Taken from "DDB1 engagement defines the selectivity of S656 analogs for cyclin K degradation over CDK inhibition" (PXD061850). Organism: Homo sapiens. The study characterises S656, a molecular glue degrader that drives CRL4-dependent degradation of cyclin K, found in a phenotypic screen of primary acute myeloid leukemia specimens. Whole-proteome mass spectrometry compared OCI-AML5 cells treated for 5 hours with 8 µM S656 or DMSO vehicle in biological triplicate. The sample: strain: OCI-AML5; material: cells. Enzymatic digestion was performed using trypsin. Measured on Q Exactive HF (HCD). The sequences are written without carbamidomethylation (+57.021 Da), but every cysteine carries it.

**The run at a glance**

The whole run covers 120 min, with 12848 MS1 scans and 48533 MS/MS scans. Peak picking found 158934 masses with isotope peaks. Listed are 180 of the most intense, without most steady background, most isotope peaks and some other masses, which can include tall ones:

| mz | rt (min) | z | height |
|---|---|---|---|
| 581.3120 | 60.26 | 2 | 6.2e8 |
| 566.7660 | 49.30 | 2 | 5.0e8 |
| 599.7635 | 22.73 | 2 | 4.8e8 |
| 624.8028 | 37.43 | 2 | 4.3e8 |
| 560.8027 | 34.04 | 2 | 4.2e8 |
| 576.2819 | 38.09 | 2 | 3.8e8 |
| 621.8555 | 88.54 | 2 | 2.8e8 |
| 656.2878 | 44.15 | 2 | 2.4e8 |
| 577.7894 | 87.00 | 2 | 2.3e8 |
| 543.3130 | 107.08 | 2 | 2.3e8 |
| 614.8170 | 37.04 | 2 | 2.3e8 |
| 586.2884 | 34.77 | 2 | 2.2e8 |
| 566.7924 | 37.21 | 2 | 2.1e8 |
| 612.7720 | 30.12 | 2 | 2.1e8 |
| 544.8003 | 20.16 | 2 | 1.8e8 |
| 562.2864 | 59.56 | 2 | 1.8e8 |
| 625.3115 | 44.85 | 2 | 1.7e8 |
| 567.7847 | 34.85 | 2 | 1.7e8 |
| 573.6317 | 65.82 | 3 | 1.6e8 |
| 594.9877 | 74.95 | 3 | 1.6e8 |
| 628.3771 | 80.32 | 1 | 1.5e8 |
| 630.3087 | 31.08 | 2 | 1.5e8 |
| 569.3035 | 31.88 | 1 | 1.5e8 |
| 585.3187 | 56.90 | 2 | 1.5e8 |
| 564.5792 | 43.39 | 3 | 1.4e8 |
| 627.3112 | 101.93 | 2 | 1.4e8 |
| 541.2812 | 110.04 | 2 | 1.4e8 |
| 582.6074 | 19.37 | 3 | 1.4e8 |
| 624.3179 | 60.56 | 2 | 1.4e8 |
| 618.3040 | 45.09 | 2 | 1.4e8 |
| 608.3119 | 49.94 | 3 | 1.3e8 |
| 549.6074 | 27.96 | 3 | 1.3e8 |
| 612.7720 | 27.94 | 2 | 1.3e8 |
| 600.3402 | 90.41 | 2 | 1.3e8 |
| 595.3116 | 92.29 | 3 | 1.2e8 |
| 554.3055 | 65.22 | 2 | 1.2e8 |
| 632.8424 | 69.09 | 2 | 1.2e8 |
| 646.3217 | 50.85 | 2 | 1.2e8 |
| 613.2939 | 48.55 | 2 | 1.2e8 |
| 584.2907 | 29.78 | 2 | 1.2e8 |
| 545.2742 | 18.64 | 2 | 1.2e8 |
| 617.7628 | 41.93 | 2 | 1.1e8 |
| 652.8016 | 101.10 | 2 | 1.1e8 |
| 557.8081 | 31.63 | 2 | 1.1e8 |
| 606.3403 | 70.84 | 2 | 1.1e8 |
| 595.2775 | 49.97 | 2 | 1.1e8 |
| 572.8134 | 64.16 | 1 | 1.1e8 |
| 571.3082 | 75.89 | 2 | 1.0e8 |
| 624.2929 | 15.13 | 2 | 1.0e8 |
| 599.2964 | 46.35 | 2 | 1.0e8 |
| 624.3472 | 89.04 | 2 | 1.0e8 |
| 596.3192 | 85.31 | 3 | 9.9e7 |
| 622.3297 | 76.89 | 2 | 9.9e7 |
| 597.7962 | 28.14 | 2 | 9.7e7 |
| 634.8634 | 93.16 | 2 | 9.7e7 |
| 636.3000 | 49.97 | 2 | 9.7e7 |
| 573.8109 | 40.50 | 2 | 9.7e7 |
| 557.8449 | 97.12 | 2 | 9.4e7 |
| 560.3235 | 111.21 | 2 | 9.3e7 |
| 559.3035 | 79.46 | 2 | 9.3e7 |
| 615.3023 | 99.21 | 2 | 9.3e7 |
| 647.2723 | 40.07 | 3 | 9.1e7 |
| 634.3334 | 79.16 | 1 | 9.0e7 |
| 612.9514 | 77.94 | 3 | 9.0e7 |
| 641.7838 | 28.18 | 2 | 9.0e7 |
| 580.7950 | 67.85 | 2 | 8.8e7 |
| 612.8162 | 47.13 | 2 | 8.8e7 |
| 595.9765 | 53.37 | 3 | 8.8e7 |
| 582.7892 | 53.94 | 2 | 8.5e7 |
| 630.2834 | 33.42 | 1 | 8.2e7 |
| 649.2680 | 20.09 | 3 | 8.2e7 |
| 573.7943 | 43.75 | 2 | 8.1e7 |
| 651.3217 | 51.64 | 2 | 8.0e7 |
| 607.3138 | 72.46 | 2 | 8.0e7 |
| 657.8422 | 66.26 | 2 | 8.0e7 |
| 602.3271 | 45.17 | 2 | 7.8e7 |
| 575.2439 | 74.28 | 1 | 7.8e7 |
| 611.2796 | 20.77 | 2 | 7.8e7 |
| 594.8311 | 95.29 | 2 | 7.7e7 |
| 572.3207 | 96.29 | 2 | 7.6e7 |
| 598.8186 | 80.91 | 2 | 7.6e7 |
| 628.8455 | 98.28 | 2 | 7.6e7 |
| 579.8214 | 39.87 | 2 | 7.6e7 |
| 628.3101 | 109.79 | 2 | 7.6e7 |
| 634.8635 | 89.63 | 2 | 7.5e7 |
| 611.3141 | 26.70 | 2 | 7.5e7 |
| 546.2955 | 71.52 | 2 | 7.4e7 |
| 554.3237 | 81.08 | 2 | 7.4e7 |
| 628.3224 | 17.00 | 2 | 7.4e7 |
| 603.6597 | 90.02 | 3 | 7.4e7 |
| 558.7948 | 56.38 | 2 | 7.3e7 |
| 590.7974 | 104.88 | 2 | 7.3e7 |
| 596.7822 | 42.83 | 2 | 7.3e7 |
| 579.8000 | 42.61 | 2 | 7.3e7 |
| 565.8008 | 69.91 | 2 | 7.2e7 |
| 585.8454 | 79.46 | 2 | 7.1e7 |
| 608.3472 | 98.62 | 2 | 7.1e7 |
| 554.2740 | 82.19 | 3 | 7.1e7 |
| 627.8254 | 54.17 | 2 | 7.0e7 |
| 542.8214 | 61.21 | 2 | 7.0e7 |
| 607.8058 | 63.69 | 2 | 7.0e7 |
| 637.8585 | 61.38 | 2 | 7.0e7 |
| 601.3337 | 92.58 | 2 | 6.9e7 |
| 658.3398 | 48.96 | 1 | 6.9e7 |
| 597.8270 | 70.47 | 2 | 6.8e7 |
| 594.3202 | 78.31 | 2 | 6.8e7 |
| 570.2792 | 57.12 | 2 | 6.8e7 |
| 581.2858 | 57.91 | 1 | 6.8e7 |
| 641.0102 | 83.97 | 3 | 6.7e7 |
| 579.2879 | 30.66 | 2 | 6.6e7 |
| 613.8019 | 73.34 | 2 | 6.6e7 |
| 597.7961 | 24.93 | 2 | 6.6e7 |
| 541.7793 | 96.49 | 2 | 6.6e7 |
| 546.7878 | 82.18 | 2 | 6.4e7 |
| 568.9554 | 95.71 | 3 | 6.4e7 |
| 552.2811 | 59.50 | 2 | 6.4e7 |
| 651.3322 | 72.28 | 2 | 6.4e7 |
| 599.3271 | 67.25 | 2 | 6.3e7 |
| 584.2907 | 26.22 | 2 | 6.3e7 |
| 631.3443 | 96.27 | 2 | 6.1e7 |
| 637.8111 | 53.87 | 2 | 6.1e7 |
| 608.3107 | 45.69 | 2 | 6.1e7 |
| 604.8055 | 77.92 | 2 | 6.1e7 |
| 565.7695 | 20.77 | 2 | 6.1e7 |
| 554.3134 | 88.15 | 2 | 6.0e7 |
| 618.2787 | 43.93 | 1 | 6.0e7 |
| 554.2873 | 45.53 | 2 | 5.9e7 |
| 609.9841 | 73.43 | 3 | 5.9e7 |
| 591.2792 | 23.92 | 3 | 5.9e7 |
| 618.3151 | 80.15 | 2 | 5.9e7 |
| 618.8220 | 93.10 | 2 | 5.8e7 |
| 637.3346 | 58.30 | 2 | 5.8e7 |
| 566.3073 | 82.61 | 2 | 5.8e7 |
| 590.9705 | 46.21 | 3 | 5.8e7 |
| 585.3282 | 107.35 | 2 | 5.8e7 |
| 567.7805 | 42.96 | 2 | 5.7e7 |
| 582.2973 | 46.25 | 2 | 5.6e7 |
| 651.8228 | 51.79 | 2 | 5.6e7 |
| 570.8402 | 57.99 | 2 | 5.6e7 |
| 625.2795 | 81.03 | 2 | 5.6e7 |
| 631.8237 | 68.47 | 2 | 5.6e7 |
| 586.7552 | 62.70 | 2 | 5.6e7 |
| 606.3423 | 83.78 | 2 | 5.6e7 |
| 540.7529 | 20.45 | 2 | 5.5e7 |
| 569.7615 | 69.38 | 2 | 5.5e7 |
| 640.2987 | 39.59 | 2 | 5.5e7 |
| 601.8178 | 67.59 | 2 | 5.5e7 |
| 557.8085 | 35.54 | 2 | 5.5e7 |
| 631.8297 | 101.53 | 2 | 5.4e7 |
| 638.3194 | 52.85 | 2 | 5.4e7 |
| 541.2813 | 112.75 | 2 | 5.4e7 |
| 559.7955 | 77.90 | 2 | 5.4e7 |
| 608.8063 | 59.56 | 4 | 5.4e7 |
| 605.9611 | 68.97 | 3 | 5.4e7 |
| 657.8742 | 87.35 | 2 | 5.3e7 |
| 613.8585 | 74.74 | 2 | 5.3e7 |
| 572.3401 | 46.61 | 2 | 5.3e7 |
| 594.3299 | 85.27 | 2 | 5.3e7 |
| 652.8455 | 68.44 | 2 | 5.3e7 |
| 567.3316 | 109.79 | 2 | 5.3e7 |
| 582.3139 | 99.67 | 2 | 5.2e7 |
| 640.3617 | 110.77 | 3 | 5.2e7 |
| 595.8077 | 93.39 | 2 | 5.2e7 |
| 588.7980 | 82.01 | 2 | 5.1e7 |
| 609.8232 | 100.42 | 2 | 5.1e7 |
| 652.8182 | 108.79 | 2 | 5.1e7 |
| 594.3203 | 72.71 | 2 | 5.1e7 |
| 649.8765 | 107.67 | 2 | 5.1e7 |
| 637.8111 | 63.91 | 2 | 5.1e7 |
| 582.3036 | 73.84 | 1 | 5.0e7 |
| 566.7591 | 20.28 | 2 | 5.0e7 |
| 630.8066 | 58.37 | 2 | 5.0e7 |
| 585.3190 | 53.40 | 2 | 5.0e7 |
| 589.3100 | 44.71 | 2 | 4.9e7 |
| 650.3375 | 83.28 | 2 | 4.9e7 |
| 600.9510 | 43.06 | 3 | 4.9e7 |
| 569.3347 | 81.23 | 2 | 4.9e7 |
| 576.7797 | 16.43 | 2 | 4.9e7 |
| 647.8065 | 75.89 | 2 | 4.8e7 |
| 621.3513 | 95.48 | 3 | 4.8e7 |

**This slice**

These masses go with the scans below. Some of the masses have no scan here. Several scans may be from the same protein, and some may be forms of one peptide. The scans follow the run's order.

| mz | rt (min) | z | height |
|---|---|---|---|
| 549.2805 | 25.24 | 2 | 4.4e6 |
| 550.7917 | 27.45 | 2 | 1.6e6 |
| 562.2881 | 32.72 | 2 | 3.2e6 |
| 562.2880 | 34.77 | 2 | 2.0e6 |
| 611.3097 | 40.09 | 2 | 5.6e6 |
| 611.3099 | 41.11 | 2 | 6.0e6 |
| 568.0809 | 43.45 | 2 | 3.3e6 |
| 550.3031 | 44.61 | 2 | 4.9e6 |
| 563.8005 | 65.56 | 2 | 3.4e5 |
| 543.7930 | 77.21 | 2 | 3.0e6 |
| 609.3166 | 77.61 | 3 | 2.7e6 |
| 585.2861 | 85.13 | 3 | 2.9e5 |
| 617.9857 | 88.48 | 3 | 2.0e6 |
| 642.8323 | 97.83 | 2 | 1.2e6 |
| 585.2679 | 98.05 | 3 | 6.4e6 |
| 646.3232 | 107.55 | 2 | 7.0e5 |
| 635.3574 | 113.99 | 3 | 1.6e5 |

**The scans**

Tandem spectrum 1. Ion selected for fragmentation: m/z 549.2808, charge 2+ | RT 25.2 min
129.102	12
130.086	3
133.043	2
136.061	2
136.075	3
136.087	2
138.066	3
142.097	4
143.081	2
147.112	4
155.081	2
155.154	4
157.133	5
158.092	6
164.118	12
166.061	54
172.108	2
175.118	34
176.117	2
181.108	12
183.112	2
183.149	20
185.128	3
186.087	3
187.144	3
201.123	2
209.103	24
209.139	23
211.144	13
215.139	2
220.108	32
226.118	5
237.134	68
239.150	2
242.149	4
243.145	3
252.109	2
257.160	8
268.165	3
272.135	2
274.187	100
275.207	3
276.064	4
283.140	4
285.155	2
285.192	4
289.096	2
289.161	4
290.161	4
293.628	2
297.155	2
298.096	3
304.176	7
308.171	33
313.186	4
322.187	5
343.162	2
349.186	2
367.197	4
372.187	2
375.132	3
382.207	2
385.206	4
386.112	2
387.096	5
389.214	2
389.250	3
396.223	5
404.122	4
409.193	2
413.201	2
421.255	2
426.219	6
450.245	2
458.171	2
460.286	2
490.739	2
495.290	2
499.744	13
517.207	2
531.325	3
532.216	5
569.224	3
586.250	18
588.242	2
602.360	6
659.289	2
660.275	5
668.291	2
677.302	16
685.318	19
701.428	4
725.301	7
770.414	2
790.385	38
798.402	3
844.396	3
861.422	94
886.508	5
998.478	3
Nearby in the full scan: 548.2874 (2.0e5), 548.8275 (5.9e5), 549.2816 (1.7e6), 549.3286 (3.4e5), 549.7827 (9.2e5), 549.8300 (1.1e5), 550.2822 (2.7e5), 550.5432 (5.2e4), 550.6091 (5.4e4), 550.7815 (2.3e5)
Best candidate: VHAIQCDVR
How sure: 99%
Next best: nothing close
From: 2,4-dienoyl-CoA reductase [(3E)-enoyl-CoA-producing], mitochondrial (DECR1, Q16698)
Ions assigned: 133.043 Imm-C(cam), 157.133 internal AI-CO, 158.092 y1-NH3, 175.118 y1, 181.108 internal HA-CO, 185.128 internal AI, 209.103 internal HA, 209.139 a2, 237.134 b2, 242.149 internal IQ, 257.160 y2-NH3, 274.187 y2, 276.064 internal CD, 289.096 internal QC, 290.161 b3-H2O, 308.171 b3, 313.186 internal AIQ, 322.187 internal HAI, 372.187 y3-NH3, 375.132 internal CDV, 389.214 y3, 404.122 internal QCD, 421.255 b4, 450.245 internal HAIQ, 490.739 y8-H2O²⁺, 499.744 y8²⁺, 517.207 internal IQCD, 532.216 y4-NH3, 659.289 y5-H2O, 660.275 y5-NH3, 677.302 y5, 790.385 y6, 844.396 y7-NH3, 861.422 y7, 998.478 y8

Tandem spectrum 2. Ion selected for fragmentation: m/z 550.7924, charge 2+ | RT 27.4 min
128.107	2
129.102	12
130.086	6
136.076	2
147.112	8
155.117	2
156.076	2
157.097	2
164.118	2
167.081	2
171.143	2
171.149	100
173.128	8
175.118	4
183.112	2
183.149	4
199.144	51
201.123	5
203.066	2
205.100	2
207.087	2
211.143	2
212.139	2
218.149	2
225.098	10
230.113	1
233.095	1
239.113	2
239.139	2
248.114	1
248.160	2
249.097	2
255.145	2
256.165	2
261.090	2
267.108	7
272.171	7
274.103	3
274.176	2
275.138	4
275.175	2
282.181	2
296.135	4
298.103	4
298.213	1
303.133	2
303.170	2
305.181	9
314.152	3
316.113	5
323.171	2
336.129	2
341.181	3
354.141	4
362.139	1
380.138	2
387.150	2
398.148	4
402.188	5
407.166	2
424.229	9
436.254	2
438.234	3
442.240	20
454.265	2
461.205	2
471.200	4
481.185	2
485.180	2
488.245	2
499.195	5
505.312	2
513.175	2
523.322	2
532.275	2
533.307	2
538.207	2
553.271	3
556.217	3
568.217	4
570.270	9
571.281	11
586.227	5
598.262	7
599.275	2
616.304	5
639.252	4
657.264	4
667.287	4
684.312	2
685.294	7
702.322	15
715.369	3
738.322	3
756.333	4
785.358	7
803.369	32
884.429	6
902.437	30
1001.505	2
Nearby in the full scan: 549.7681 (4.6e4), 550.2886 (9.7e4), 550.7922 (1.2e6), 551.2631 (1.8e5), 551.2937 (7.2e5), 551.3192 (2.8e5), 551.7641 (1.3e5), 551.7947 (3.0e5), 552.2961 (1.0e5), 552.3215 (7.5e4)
Best candidate: VVVTMEHSAK
How sure: 99%
Next best: nothing close
From: Succinyl-CoA:3-ketoacid coenzyme A transferase 1, mitochondrial (OXCT1, P55809)
Ions assigned: 129.102 y1-H2O, 130.086 y1-NH3, 147.112 y1, 171.149 a2, 199.144 b2, 201.123 y2-NH3, 205.100 internal TM-CO, 207.087 internal HS-H2O, 218.149 y2, 225.098 internal HS, 233.095 internal TM, 239.113 internal EH-CO, 249.097 internal EH-H2O, 261.090 internal ME, 267.108 internal EH, 296.135 internal HSA, 298.213 b3, 305.181 y3, 336.129 internal EHS-H2O, 354.141 internal EHS, 362.139 internal TME, 380.138 internal MEH-H2O, 398.148 internal MEH, 402.188 y7²⁺, 424.229 y4-H2O, 442.240 y4, 461.205 internal VTME, 485.180 internal MEHS, 499.195 internal TMEH, 553.271 y5-H2O, 571.281 y5, 684.312 y6-H2O, 685.294 y6-NH3, 702.322 y6, 785.358 y7-H2O, 803.369 y7, 884.429 y8-H2O, 902.437 y8, 1001.505 y9

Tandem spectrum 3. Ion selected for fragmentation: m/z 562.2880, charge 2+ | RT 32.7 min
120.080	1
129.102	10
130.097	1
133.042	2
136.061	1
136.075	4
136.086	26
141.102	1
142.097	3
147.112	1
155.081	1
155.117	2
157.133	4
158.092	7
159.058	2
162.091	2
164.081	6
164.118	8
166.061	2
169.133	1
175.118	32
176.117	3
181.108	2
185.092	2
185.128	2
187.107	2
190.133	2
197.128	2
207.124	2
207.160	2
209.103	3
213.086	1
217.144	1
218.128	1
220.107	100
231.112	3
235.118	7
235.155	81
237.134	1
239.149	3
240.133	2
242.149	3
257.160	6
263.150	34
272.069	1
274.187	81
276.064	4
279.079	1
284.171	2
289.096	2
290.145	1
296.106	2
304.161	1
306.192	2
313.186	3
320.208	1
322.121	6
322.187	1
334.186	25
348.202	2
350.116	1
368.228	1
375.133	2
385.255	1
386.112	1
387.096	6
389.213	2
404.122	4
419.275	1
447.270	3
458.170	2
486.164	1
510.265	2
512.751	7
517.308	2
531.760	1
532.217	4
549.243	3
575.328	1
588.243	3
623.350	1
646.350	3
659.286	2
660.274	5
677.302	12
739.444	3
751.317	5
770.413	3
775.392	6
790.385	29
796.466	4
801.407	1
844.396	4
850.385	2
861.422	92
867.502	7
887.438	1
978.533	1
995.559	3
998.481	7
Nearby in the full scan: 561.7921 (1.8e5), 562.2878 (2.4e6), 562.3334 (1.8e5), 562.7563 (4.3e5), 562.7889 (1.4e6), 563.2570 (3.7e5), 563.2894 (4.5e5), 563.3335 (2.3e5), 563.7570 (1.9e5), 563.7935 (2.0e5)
Against scan 1, the neutral mass is about 26.01 Da heavier. Recurring here: scan 1's y1, y2, y3, y5, y6, y7 and y8. Shifted by that mass: that scan's b2 to 263.150, b3 to 334.186, b4 to 447.270.
Best candidate: [Delta:H(2)C(2)]-VHAIQCDVR
How sure: 85%
Next best: nothing close
From: 2,4-dienoyl-CoA reductase [(3E)-enoyl-CoA-producing], mitochondrial (DECR1, Q16698)
Ions assigned: 133.042 Imm-C(cam), 157.133 internal AI-CO, 158.092 y1-NH3, 175.118 y1, 181.108 internal HA-CO, 185.128 internal AI, 209.103 internal HA, 235.155 a2, 242.149 internal IQ, 257.160 y2-NH3, 263.150 b2, 274.187 y2, 276.064 internal CD, 289.096 internal QC, 306.192 a3, 313.186 internal AIQ, 322.187 internal HAI, 334.186 b3, 375.133 internal CDV, 389.213 y3, 404.122 internal QCD, 419.275 a4, 447.270 b4, 532.217 y4-NH3, 549.243 y4, 575.328 b5, 659.286 y5-H2O, 660.274 y5-NH3, 677.302 y5, 790.385 y6, 844.396 y7-NH3, 850.385 b7, 861.422 y7, 998.481 y8

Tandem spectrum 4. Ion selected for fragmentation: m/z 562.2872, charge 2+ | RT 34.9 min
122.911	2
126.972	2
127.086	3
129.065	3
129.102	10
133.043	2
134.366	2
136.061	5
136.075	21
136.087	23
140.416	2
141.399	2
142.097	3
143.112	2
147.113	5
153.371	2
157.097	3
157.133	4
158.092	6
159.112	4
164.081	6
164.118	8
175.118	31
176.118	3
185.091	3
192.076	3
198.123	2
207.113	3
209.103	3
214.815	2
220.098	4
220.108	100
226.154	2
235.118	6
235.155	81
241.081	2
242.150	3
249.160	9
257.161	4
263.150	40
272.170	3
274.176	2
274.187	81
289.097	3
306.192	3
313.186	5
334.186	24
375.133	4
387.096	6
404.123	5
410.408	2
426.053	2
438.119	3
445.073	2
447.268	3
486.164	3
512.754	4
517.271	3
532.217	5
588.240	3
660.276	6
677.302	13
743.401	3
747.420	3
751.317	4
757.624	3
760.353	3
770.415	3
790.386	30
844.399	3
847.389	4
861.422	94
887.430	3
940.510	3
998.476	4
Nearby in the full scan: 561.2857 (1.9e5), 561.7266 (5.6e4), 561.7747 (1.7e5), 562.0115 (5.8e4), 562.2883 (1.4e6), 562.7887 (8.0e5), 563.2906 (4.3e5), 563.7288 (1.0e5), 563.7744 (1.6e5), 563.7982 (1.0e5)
The same precursor as scan 3, but 2 min later. Shared peaks include scan 3's b3, b4, y1, y2, y5, y6, y7 and y8.
Best candidate: [Delta:H(2)C(2)]-VHAIQCDVR
How sure: 85%
Next best: nothing close
From: 2,4-dienoyl-CoA reductase [(3E)-enoyl-CoA-producing], mitochondrial (DECR1, Q16698)
Ions assigned: 133.043 Imm-C(cam), 158.092 y1-NH3, 175.118 y1, 209.103 internal HA, 235.155 a2, 242.150 internal IQ, 257.161 y2-NH3, 263.150 b2, 274.187 y2, 289.097 internal QC, 306.192 a3, 313.186 internal AIQ, 334.186 b3, 375.133 internal CDV, 404.123 internal QCD, 447.268 b4, 532.217 y4-NH3, 660.276 y5-NH3, 677.302 y5, 790.386 y6, 844.399 y7-NH3, 861.422 y7, 998.476 y8

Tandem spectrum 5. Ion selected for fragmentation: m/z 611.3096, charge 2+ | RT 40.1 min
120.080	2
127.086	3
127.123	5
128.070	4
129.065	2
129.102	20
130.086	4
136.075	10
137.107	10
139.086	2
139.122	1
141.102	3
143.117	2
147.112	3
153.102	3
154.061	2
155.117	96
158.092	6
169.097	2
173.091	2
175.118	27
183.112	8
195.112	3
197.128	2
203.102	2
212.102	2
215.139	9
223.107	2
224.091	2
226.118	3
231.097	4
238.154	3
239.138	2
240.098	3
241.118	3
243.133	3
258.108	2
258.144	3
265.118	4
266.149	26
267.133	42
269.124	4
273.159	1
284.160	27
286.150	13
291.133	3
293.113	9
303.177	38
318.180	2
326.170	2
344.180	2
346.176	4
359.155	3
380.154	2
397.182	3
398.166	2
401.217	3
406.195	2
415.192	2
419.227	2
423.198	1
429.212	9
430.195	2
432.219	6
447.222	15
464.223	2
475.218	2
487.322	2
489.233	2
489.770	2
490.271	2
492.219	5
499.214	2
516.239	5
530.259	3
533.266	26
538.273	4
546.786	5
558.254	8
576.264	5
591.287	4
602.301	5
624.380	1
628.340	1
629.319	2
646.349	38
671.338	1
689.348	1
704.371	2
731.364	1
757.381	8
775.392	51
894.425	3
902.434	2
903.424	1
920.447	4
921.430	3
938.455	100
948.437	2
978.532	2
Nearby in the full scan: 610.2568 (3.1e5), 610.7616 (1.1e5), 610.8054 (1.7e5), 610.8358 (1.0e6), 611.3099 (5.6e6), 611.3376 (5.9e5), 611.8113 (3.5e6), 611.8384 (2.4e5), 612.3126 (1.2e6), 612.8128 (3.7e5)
Best candidate: [Delta:H(2)C(2)]-EKYEITEQR
How sure: 70%
Next best: nothing close
From: Large ribosomal subunit protein eL6 (RPL6, Q02878), if the peptide is right
Ions assigned: 128.070 a1, 136.075 Imm-Y, 158.092 y1-NH3, 175.118 y1, 197.128 internal IT-H2O, 203.102 internal TE-CO, 215.139 internal IT, 231.097 internal TE, 240.098 internal EQ-H2O, 243.133 internal EI, 258.108 internal EQ, 265.118 internal YE-CO, 266.149 b2-H2O, 267.133 y4²⁺, 284.160 b2, 286.150 y2-NH3, 293.113 internal YE, 303.177 y2, 326.170 internal EIT-H2O, 344.180 internal EIT, 359.155 internal TEQ, 406.195 internal YEI, 415.192 y3-NH3, 419.227 a3, 429.212 b3-H2O, 430.195 b3-NH3, 432.219 y3, 447.222 b3, 516.239 y4-NH3, 533.266 y4, 558.254 b4-H2O, 576.264 b4, 602.301 prec-H2O²⁺, 628.340 y5-H2O, 629.319 y5-NH3, 646.349 y5, 671.338 b5-H2O, 689.348 b5, 757.381 y6-H2O, 775.392 y6, 920.447 y7-H2O, 921.430 y7-NH3, 938.455 y7

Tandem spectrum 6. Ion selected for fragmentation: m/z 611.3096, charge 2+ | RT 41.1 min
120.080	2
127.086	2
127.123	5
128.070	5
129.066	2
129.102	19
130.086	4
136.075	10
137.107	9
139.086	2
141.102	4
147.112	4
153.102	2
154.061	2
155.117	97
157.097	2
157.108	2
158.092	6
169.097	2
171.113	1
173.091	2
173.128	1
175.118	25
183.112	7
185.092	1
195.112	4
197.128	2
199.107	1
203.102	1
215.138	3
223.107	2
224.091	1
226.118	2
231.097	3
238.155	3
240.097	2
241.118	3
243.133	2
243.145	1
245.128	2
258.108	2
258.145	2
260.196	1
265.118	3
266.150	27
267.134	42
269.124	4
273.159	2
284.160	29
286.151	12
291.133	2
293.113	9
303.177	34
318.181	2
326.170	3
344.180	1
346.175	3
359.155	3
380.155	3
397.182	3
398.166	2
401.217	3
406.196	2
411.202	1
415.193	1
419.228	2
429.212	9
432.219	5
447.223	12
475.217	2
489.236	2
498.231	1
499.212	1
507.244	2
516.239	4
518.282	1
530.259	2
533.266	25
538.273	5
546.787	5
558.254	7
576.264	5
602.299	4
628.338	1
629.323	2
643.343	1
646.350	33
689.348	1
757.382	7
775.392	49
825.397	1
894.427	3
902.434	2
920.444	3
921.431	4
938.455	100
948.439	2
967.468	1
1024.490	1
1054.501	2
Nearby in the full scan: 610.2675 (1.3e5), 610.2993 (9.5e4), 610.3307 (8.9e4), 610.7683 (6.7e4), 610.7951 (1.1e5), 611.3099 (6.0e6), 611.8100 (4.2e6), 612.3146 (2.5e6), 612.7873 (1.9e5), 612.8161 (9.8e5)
Best candidate: [Delta:H(2)C(2)]-EKYEITEQR
How sure: 45%
Next best: nothing close
From: Large ribosomal subunit protein eL6 (RPL6, Q02878), if the peptide is right
Ions assigned: 128.070 a1, 136.075 Imm-Y, 157.108 y1-H2O, 158.092 y1-NH3, 175.118 y1, 197.128 internal IT-H2O, 203.102 internal TE-CO, 215.138 internal IT, 231.097 internal TE, 240.097 internal EQ-H2O, 243.133 internal EI, 258.108 internal EQ, 265.118 internal YE-CO, 266.150 b2-H2O, 267.134 y4²⁺, 284.160 b2, 286.151 y2-NH3, 293.113 internal YE, 303.177 y2, 326.170 internal EIT-H2O, 344.180 internal EIT, 359.155 internal TEQ, 406.196 internal YEI, 415.193 y3-NH3, 419.228 a3, 429.212 b3-H2O, 432.219 y3, 447.223 b3, 507.244 internal YEIT, 516.239 y4-NH3, 533.266 y4, 558.254 b4-H2O, 576.264 b4, 602.299 prec-H2O²⁺, 628.338 y5-H2O, 629.323 y5-NH3, 646.350 y5, 689.348 b5, 757.382 y6-H2O, 775.392 y6, 920.444 y7-H2O, 921.431 y7-NH3, 938.455 y7

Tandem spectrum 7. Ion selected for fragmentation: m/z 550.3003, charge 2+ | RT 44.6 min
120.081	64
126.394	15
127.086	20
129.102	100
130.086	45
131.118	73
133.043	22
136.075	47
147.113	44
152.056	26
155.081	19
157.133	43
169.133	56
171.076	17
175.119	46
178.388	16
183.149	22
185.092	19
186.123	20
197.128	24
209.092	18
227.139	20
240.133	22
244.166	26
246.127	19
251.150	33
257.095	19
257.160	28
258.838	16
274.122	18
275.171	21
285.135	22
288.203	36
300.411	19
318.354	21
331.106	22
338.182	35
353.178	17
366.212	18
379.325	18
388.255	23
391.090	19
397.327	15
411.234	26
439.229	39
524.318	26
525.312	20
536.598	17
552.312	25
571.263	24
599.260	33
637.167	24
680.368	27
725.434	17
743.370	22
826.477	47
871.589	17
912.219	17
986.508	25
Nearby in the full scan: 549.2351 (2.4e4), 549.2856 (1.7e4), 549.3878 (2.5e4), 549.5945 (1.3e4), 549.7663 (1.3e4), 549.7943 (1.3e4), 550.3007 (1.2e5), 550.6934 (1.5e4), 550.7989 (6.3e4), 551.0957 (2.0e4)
Best candidate: ICTSLHIQK
How sure: 99%
Next best: nothing close
From: Structural maintenance of chromosomes protein 5 (SMC5, Q8IY18)
Ions assigned: 129.102 y1-H2O, 130.086 y1-NH3, 133.043 Imm-C(cam), 147.113 y1, 246.127 a2, 257.160 y2-H2O, 274.122 b2, 275.171 y2, 388.255 y3, 525.312 y4, 725.434 y6, 826.477 y7, 986.508 y8

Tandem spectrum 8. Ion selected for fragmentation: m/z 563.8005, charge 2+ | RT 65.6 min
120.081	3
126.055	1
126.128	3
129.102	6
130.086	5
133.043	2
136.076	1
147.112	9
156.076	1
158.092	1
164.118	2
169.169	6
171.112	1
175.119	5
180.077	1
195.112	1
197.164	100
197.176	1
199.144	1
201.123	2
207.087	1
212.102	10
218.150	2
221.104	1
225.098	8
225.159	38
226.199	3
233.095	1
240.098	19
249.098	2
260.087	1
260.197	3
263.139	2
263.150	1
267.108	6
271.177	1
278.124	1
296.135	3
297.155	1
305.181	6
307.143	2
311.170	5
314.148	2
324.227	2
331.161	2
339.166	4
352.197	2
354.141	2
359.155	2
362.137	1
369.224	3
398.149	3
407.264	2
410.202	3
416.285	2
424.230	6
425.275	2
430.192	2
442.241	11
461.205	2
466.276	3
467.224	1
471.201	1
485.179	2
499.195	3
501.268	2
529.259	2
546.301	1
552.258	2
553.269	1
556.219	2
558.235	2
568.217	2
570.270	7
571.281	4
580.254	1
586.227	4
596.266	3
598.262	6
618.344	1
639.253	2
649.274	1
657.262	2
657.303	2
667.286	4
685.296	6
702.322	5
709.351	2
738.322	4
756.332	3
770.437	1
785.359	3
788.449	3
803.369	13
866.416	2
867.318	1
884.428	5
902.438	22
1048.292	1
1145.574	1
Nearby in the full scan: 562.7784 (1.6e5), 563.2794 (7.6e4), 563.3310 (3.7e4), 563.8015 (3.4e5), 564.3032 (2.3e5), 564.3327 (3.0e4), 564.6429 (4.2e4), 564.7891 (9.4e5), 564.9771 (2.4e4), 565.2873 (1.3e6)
Relative to scan 2, the neutral mass is about 26.02 Da heavier. Shared peaks include scan 2's y1, y2, y3, y4, y5, y6, y7 and y8. Moved by the same mass: that scan's b2 to 225.159, b3 to 324.227.
Best candidate: [Delta:H(2)C(2)]-VVVTMEHSAK
How sure: 85%
Next best: nothing close
From: Succinyl-CoA:3-ketoacid coenzyme A transferase 1, mitochondrial (OXCT1, P55809)
Ions assigned: 129.102 y1-H2O, 130.086 y1-NH3, 147.112 y1, 197.164 a2, 199.144 internal VV, 201.123 y2-NH3, 207.087 internal HS-H2O, 218.150 y2, 225.098 internal HS, 225.159 b2, 233.095 internal TM, 249.098 internal EH-H2O, 267.108 internal EH, 278.124 internal HSA-H2O, 296.135 internal HSA, 305.181 y3, 324.227 b3, 354.141 internal EHS, 362.137 internal TME, 398.149 internal MEH, 407.264 b4-H2O, 424.230 y4-H2O, 425.275 b4, 442.241 y4, 461.205 internal VTME, 485.179 internal MEHS, 499.195 internal TMEH, 553.269 y5-H2O, 571.281 y5, 685.296 y6-NH3, 702.322 y6, 785.359 y7-H2O, 803.369 y7, 884.428 y8-H2O, 902.438 y8

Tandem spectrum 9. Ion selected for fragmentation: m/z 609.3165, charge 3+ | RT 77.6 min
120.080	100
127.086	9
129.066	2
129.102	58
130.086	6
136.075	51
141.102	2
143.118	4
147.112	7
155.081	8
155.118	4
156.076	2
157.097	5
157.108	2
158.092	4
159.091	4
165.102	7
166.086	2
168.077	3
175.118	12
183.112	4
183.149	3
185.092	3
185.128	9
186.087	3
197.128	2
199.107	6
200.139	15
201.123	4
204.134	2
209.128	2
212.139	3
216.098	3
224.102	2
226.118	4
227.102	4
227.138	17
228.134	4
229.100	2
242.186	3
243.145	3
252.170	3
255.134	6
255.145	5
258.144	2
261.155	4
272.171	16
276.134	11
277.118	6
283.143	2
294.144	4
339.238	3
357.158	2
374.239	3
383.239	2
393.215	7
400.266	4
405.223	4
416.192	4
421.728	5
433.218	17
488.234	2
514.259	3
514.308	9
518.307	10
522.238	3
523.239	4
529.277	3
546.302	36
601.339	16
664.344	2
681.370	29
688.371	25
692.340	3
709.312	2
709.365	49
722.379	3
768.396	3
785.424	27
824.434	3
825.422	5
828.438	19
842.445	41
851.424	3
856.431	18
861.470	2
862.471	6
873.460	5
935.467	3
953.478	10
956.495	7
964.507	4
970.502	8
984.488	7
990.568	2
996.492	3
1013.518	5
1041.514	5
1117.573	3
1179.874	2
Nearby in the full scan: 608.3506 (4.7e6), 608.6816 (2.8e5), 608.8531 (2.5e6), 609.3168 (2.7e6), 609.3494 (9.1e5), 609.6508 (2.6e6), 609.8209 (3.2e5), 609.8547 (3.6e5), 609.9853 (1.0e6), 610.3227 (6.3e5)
Best candidate: RFELYFQGPSSNKPR
How sure: 99%
Next best: nothing close
From: DNA replication licensing factor MCM7 (MCM7, P33993)
Ions assigned: 120.080 Imm-F, 127.086 internal GP-CO, 136.075 Imm-Y, 155.081 internal GP, 157.097 internal PS-CO, 157.108 y1-H2O, 158.092 y1-NH3, 175.118 y1, 185.092 internal PS, 186.087 internal QG, 243.145 internal NK, 255.145 y2-NH3, 272.171 y2, 276.134 internal FQ, 277.118 internal FE, 383.239 y3-NH3, 393.215 y7²⁺, 400.266 y3, 405.223 a3, 416.192 b3-NH3, 421.728 y8²⁺, 433.218 b3, 514.259 internal PSSNK, 514.308 y4, 518.307 a4, 529.277 b4-NH3, 546.302 b4, 601.339 y5, 681.370 a5, 688.371 y6, 692.340 b5-NH3, 709.365 b5, 768.396 y7-NH3, 785.424 y7, 824.434 y8-H2O, 825.422 y8-NH3, 828.438 a6, 842.445 y8, 856.431 b6, 953.478 y9-NH3, 956.495 a7, 970.502 y9, 984.488 b7, 1013.518 a8, 1041.514 b8, 1117.573 y10

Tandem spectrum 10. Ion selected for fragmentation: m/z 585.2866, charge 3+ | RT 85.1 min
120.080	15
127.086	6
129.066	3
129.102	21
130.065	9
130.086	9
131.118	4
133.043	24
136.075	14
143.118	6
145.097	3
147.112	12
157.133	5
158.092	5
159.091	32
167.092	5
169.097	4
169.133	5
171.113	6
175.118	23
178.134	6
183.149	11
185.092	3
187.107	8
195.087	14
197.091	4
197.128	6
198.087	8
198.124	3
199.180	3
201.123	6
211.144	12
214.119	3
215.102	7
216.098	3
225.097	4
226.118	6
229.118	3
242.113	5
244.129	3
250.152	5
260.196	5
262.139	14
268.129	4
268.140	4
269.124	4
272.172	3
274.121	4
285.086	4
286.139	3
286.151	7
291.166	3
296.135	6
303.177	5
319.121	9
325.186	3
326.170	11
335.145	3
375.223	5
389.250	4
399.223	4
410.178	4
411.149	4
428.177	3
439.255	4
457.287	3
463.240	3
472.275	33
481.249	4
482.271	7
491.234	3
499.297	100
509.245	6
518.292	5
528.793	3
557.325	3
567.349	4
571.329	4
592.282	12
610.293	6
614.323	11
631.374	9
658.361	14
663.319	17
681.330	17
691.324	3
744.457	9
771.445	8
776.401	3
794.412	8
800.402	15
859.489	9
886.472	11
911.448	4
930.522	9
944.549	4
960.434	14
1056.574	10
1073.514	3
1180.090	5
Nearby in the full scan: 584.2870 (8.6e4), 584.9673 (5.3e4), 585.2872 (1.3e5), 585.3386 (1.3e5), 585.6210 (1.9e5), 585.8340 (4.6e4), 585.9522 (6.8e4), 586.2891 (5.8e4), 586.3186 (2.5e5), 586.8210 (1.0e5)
Best candidate: GHTGGVTALCWDPVQR
How sure: 99%
Next best: nothing close
From: WD repeat and FYVE domain-containing protein 2 (WDFY2, Q96P53)
Ions assigned: 133.043 Imm-C(cam), 158.092 y1-NH3, 159.091 Imm-W, 167.092 a2, 169.133 internal PV-CO, 175.118 y1, 195.087 b2, 197.128 internal PV, 198.087 internal TGG-H2O, 201.123 internal VT, 214.119 internal GGV, 216.098 internal TGG, 250.152 y4²⁺, 268.140 a3, 274.121 internal LC, 286.151 y2-NH3, 296.135 b3, 303.177 y2, 325.186 internal PVQ, 335.145 b4-H2O, 410.178 b5, 481.249 a6, 482.271 y4-NH3, 491.234 b6-H2O, 499.297 y4, 509.245 b6, 592.282 b7-H2O, 610.293 b7, 614.323 y5, 663.319 b8-H2O, 681.330 b8, 776.401 b9-H2O, 794.412 b9, 800.402 y6, 960.434 y7, 1073.514 y8

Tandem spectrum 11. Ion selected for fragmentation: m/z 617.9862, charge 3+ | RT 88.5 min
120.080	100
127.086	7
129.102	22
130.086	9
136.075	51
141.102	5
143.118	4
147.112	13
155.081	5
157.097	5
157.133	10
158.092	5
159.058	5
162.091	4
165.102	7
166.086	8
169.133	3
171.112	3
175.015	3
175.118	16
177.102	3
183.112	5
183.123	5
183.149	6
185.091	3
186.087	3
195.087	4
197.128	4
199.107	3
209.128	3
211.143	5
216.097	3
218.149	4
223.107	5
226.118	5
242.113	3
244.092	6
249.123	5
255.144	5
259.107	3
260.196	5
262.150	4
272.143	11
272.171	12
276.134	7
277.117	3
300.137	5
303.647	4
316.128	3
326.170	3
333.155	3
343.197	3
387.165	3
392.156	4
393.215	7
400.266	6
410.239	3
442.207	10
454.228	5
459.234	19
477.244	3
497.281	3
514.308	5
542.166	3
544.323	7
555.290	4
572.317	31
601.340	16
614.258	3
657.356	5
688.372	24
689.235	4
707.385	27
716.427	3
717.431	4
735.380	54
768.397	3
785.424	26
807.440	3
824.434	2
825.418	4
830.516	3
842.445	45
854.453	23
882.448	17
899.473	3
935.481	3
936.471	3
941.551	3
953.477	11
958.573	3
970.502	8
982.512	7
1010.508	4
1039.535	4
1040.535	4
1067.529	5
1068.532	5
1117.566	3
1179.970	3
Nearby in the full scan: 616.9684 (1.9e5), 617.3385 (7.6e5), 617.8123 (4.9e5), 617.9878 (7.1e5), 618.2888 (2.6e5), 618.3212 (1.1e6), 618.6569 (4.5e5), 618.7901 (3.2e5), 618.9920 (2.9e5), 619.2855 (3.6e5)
Compared with scan 9, the neutral mass is about 26.01 Da heavier. Recurring here: that scan's y4, y5, y6, y7, y7²⁺, y8, y9 and y10. Moved by the same mass: scan 9's b3 to 459.234, b4 to 572.317, b5 to 735.380, b6 to 882.448, b7 to 1010.508.
Best candidate: [Delta:H(2)C(2)]-RFELYFQGPSSNKPR
How sure: 90%
Next best: nothing close
From: DNA replication licensing factor MCM7 (MCM7, P33993)
Ions assigned: 120.080 Imm-F, 127.086 internal GP-CO, 136.075 Imm-Y, 155.081 internal GP, 157.097 internal PS-CO, 158.092 y1-NH3, 175.118 y1, 183.123 b1, 185.091 internal PS, 186.087 internal QG, 242.113 internal GPS, 249.123 internal FE-CO, 255.144 y2-NH3, 259.107 internal FE-H2O, 272.171 y2, 276.134 internal FQ, 277.117 internal FE, 333.155 internal FQG, 393.215 y7²⁺, 400.266 y3, 442.207 b3-NH3, 459.234 b3, 477.244 y9-NH3²⁺, 497.281 y4-NH3, 514.308 y4, 544.323 a4, 555.290 b4-NH3, 572.317 b4, 601.340 y5, 688.372 y6, 707.385 a5, 735.380 b5, 768.397 y7-NH3, 785.424 y7, 824.434 y8-H2O, 825.418 y8-NH3, 842.445 y8, 854.453 a6, 882.448 b6, 953.477 y9-NH3, 970.502 y9, 982.512 a7, 1010.508 b7, 1039.535 a8, 1040.535 a8+i, 1067.529 b8, 1068.532 b8+i, 1117.566 y10

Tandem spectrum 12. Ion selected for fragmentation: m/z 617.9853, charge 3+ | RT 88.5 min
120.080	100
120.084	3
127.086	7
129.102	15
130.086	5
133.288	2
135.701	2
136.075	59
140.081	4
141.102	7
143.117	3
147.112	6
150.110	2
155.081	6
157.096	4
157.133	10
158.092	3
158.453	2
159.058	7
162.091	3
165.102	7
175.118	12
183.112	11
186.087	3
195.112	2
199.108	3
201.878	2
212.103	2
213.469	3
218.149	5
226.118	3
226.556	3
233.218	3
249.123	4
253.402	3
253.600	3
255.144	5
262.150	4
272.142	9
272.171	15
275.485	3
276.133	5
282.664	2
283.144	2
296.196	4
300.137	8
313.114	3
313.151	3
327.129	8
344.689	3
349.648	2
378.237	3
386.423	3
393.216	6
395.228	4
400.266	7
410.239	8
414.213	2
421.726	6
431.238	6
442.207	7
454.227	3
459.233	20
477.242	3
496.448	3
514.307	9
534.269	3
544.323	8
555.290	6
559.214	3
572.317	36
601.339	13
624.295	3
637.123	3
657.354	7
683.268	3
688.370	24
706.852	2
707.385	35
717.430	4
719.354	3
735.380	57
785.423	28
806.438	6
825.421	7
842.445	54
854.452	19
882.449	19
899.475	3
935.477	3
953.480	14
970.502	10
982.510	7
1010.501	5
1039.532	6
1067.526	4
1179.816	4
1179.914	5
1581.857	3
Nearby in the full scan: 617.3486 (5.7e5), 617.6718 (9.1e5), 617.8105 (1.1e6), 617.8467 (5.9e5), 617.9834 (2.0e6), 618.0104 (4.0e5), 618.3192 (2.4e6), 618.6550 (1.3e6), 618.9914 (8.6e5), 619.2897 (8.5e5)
The same precursor as scan 11 and at about the same time. Shared peaks include scan 11's y3, y4, y5, y6, y7, y7²⁺, y8 and y9.
Best candidate: [Delta:H(2)C(2)]-RFELYFQGPSSNKPR
How sure: 85%
Next best: nothing close
From: DNA replication licensing factor MCM7 (MCM7, P33993)
Ions assigned: 120.080 Imm-F, 127.086 internal GP-CO, 136.075 Imm-Y, 155.081 internal GP, 158.092 y1-NH3, 175.118 y1, 186.087 internal QG, 255.144 y2-NH3, 272.171 y2, 276.133 internal FQ, 344.689 y6²⁺, 393.216 y7²⁺, 400.266 y3, 421.726 y8²⁺, 431.238 a3, 442.207 b3-NH3, 459.233 b3, 477.242 y9-NH3²⁺, 514.307 y4, 534.269 b8²⁺, 544.323 a4, 555.290 b4-NH3, 572.317 b4, 601.339 y5, 688.370 y6, 707.385 a5, 735.380 b5, 785.423 y7, 825.421 y8-NH3, 842.445 y8, 854.452 a6, 882.449 b6, 953.480 y9-NH3, 970.502 y9, 982.510 a7, 1010.501 b7, 1039.532 a8, 1067.526 b8

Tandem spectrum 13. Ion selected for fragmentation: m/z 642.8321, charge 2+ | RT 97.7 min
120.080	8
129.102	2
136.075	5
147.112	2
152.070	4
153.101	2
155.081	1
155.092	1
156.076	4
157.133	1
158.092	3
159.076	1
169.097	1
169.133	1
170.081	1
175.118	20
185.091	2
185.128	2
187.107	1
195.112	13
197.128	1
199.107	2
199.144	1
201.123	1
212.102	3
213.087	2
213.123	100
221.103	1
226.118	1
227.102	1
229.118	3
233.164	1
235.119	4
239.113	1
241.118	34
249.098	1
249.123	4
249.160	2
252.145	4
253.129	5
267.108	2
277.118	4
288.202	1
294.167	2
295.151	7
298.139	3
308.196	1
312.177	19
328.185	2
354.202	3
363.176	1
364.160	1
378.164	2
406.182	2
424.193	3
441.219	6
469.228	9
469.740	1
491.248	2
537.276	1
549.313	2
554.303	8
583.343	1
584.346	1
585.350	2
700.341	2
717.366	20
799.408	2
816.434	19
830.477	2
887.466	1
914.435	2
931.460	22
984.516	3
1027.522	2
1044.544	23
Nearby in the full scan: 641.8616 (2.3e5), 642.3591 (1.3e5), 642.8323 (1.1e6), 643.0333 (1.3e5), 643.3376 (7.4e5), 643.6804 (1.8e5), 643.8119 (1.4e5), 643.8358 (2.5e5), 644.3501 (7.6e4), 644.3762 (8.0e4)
Best candidate: [Delta:H(2)C(2)]-DVLDVYIEHR
How sure: 90%
Next best: nothing close
From: DNA replication licensing factor MCM7 (MCM7, P33993)
Ions assigned: 136.075 Imm-Y, 158.092 y1-NH3, 175.118 y1, 201.123 internal LD-CO, 213.123 a2, 229.118 internal LD, 239.113 internal EH-CO, 241.118 b2, 249.098 internal EH-H2O, 267.108 internal EH, 294.167 y2-H2O, 295.151 y2-NH3, 312.177 y2, 328.185 internal VLD, 354.202 b3, 378.164 internal DVY, 424.193 y3-NH3, 441.219 y3, 469.228 b4, 491.248 internal LDVY, 537.276 y4-NH3, 554.303 y4, 700.341 y5-NH3, 717.366 y5, 799.408 y6-NH3, 816.434 y6, 914.435 y7-NH3, 931.460 y7, 1027.522 y8-NH3, 1044.544 y8

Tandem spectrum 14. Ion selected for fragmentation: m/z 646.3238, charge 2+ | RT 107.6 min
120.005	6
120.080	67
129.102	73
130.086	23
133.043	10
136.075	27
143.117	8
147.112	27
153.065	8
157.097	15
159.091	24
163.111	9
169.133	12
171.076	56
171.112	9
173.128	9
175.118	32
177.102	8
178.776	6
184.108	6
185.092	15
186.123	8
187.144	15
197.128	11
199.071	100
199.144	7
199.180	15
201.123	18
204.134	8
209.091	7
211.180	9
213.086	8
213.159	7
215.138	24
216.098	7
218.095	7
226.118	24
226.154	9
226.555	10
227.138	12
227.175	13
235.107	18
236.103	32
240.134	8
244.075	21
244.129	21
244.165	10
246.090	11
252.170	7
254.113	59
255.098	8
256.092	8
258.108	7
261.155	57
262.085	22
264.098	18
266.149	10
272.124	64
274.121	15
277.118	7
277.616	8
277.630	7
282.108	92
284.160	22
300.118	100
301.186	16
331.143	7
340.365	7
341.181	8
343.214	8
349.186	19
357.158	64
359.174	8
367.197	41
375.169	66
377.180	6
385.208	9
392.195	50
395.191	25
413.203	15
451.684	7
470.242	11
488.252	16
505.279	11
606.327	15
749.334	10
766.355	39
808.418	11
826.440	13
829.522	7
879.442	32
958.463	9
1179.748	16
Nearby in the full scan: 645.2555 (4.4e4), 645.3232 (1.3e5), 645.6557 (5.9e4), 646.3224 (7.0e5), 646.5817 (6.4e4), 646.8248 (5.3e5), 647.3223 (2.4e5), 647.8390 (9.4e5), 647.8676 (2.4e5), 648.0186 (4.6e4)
Best candidate: [Delta:H(2)C(2)]-DGTILCTLMNK
How sure: 85%
Next best: nothing close
From: Calponin-2 (CNN2, Q99439)
Ions assigned: 129.102 y1-H2O, 130.086 y1-NH3, 133.043 Imm-C(cam), 147.112 y1, 171.076 a2, 187.144 internal TI-CO, 197.128 internal TI-H2O, 199.071 b2, 199.180 internal IL-CO, 215.138 internal TI, 218.095 internal MN-CO, 227.175 internal IL, 244.075 internal CT-H2O, 244.129 y2-NH3, 246.090 internal MN, 261.155 y2, 262.085 internal CT, 272.124 a3, 274.121 internal LC, 282.108 b3-H2O, 300.118 b3, 359.174 internal LMN, 375.169 y3-NH3, 385.208 a4, 392.195 y3, 395.191 b4-H2O, 413.203 b4, 488.252 y4-NH3, 505.279 y4, 606.327 y5, 749.334 y6-NH3, 766.355 y6, 879.442 y7

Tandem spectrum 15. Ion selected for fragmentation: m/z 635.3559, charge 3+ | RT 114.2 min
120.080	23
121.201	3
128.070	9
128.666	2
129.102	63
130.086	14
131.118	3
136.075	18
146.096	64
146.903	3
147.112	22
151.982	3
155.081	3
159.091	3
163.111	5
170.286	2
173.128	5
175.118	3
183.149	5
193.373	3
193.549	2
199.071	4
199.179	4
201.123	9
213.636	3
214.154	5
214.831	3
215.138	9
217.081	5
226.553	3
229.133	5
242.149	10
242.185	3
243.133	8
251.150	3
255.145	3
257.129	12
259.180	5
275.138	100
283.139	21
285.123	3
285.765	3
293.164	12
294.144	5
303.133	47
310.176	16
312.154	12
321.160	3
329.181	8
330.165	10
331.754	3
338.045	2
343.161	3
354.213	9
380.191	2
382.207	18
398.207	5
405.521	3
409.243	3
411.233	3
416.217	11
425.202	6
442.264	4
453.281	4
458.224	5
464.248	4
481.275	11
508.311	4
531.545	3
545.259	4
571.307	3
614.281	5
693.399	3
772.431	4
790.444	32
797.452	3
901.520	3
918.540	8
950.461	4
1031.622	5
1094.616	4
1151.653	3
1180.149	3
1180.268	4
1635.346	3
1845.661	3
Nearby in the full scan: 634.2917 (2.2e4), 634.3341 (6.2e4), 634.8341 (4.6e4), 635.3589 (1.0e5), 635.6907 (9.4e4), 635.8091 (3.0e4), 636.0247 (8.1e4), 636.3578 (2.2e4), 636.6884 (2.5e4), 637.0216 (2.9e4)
Best candidate: [Delta:H(2)C(2)]-EFIESLQLKPGQVVYK
How sure: 90%
Next best: nothing close
From: Palmitoyltransferase ZDHHC3 (ZDHHC3, Q9NYG2)
Ions assigned: 120.080 Imm-F, 128.070 a1, 129.102 y1-H2O, 130.086 y1-NH3, 136.075 Imm-Y, 147.112 y1, 155.081 internal PG, 173.128 internal SL-CO, 199.071 internal ES-H2O, 201.123 internal SL, 214.154 internal LQ-CO, 215.138 internal IE-CO, 217.081 internal ES, 242.149 internal LQ, 242.185 internal LK, 243.133 internal IE, 275.138 a2, 283.139 internal PGQ, 285.123 b2-H2O, 303.133 b2, 310.176 y2, 312.154 internal IES-H2O, 329.181 internal SLQ, 330.165 internal IES, 382.207 internal PGQV, 398.207 b3-H2O, 409.243 y3, 411.233 internal KPGQ, 416.217 b3, 442.264 internal SLQL, 458.224 internal ESLQ, 481.275 internal PGQVV, 508.311 y4, 545.259 b4, 614.281 b5-H2O, 790.444 y7, 901.520 y8-NH3, 918.540 y8, 1031.622 y9

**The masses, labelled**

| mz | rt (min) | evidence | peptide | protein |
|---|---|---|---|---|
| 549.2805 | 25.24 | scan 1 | VHAIQCDVR | DECR1 |
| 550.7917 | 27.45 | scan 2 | VVVTMEHSAK | OXCT1 |
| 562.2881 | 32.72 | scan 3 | [Delta:H(2)C(2)]-VHAIQCDVR | DECR1 |
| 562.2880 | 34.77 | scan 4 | [Delta:H(2)C(2)]-VHAIQCDVR | DECR1 |
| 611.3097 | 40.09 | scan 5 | [Delta:H(2)C(2)]-EKYEITEQR (uncertain) | RPL6, if the peptide is right |
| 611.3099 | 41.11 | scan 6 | [Delta:H(2)C(2)]-EKYEITEQR (only a guess) | RPL6, if the peptide is right |
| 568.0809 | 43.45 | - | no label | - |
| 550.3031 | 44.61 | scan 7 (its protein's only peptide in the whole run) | ICTSLHIQK | SMC5 (rests on one peptide) |
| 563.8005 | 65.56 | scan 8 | [Delta:H(2)C(2)]-VVVTMEHSAK | OXCT1 |
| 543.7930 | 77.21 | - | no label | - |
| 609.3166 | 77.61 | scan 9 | RFELYFQGPSSNKPR | MCM7 |
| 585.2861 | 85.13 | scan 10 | GHTGGVTALCWDPVQR | WDFY2 |
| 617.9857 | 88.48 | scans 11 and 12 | [Delta:H(2)C(2)]-RFELYFQGPSSNKPR | MCM7 |
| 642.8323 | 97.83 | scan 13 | [Delta:H(2)C(2)]-DVLDVYIEHR | MCM7 |
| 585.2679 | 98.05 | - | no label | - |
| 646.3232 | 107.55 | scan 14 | [Delta:H(2)C(2)]-DGTILCTLMNK | CNN2 |
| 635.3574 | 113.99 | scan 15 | [Delta:H(2)C(2)]-EFIESLQLKPGQVVYK | ZDHHC3 |

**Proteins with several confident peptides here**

- Scans 9, 11, 12 and 13: 2 peptides of DNA replication licensing factor MCM7 (MCM7, P33993). These scans cover residues 97-106 and 133-147 of its 719 residues.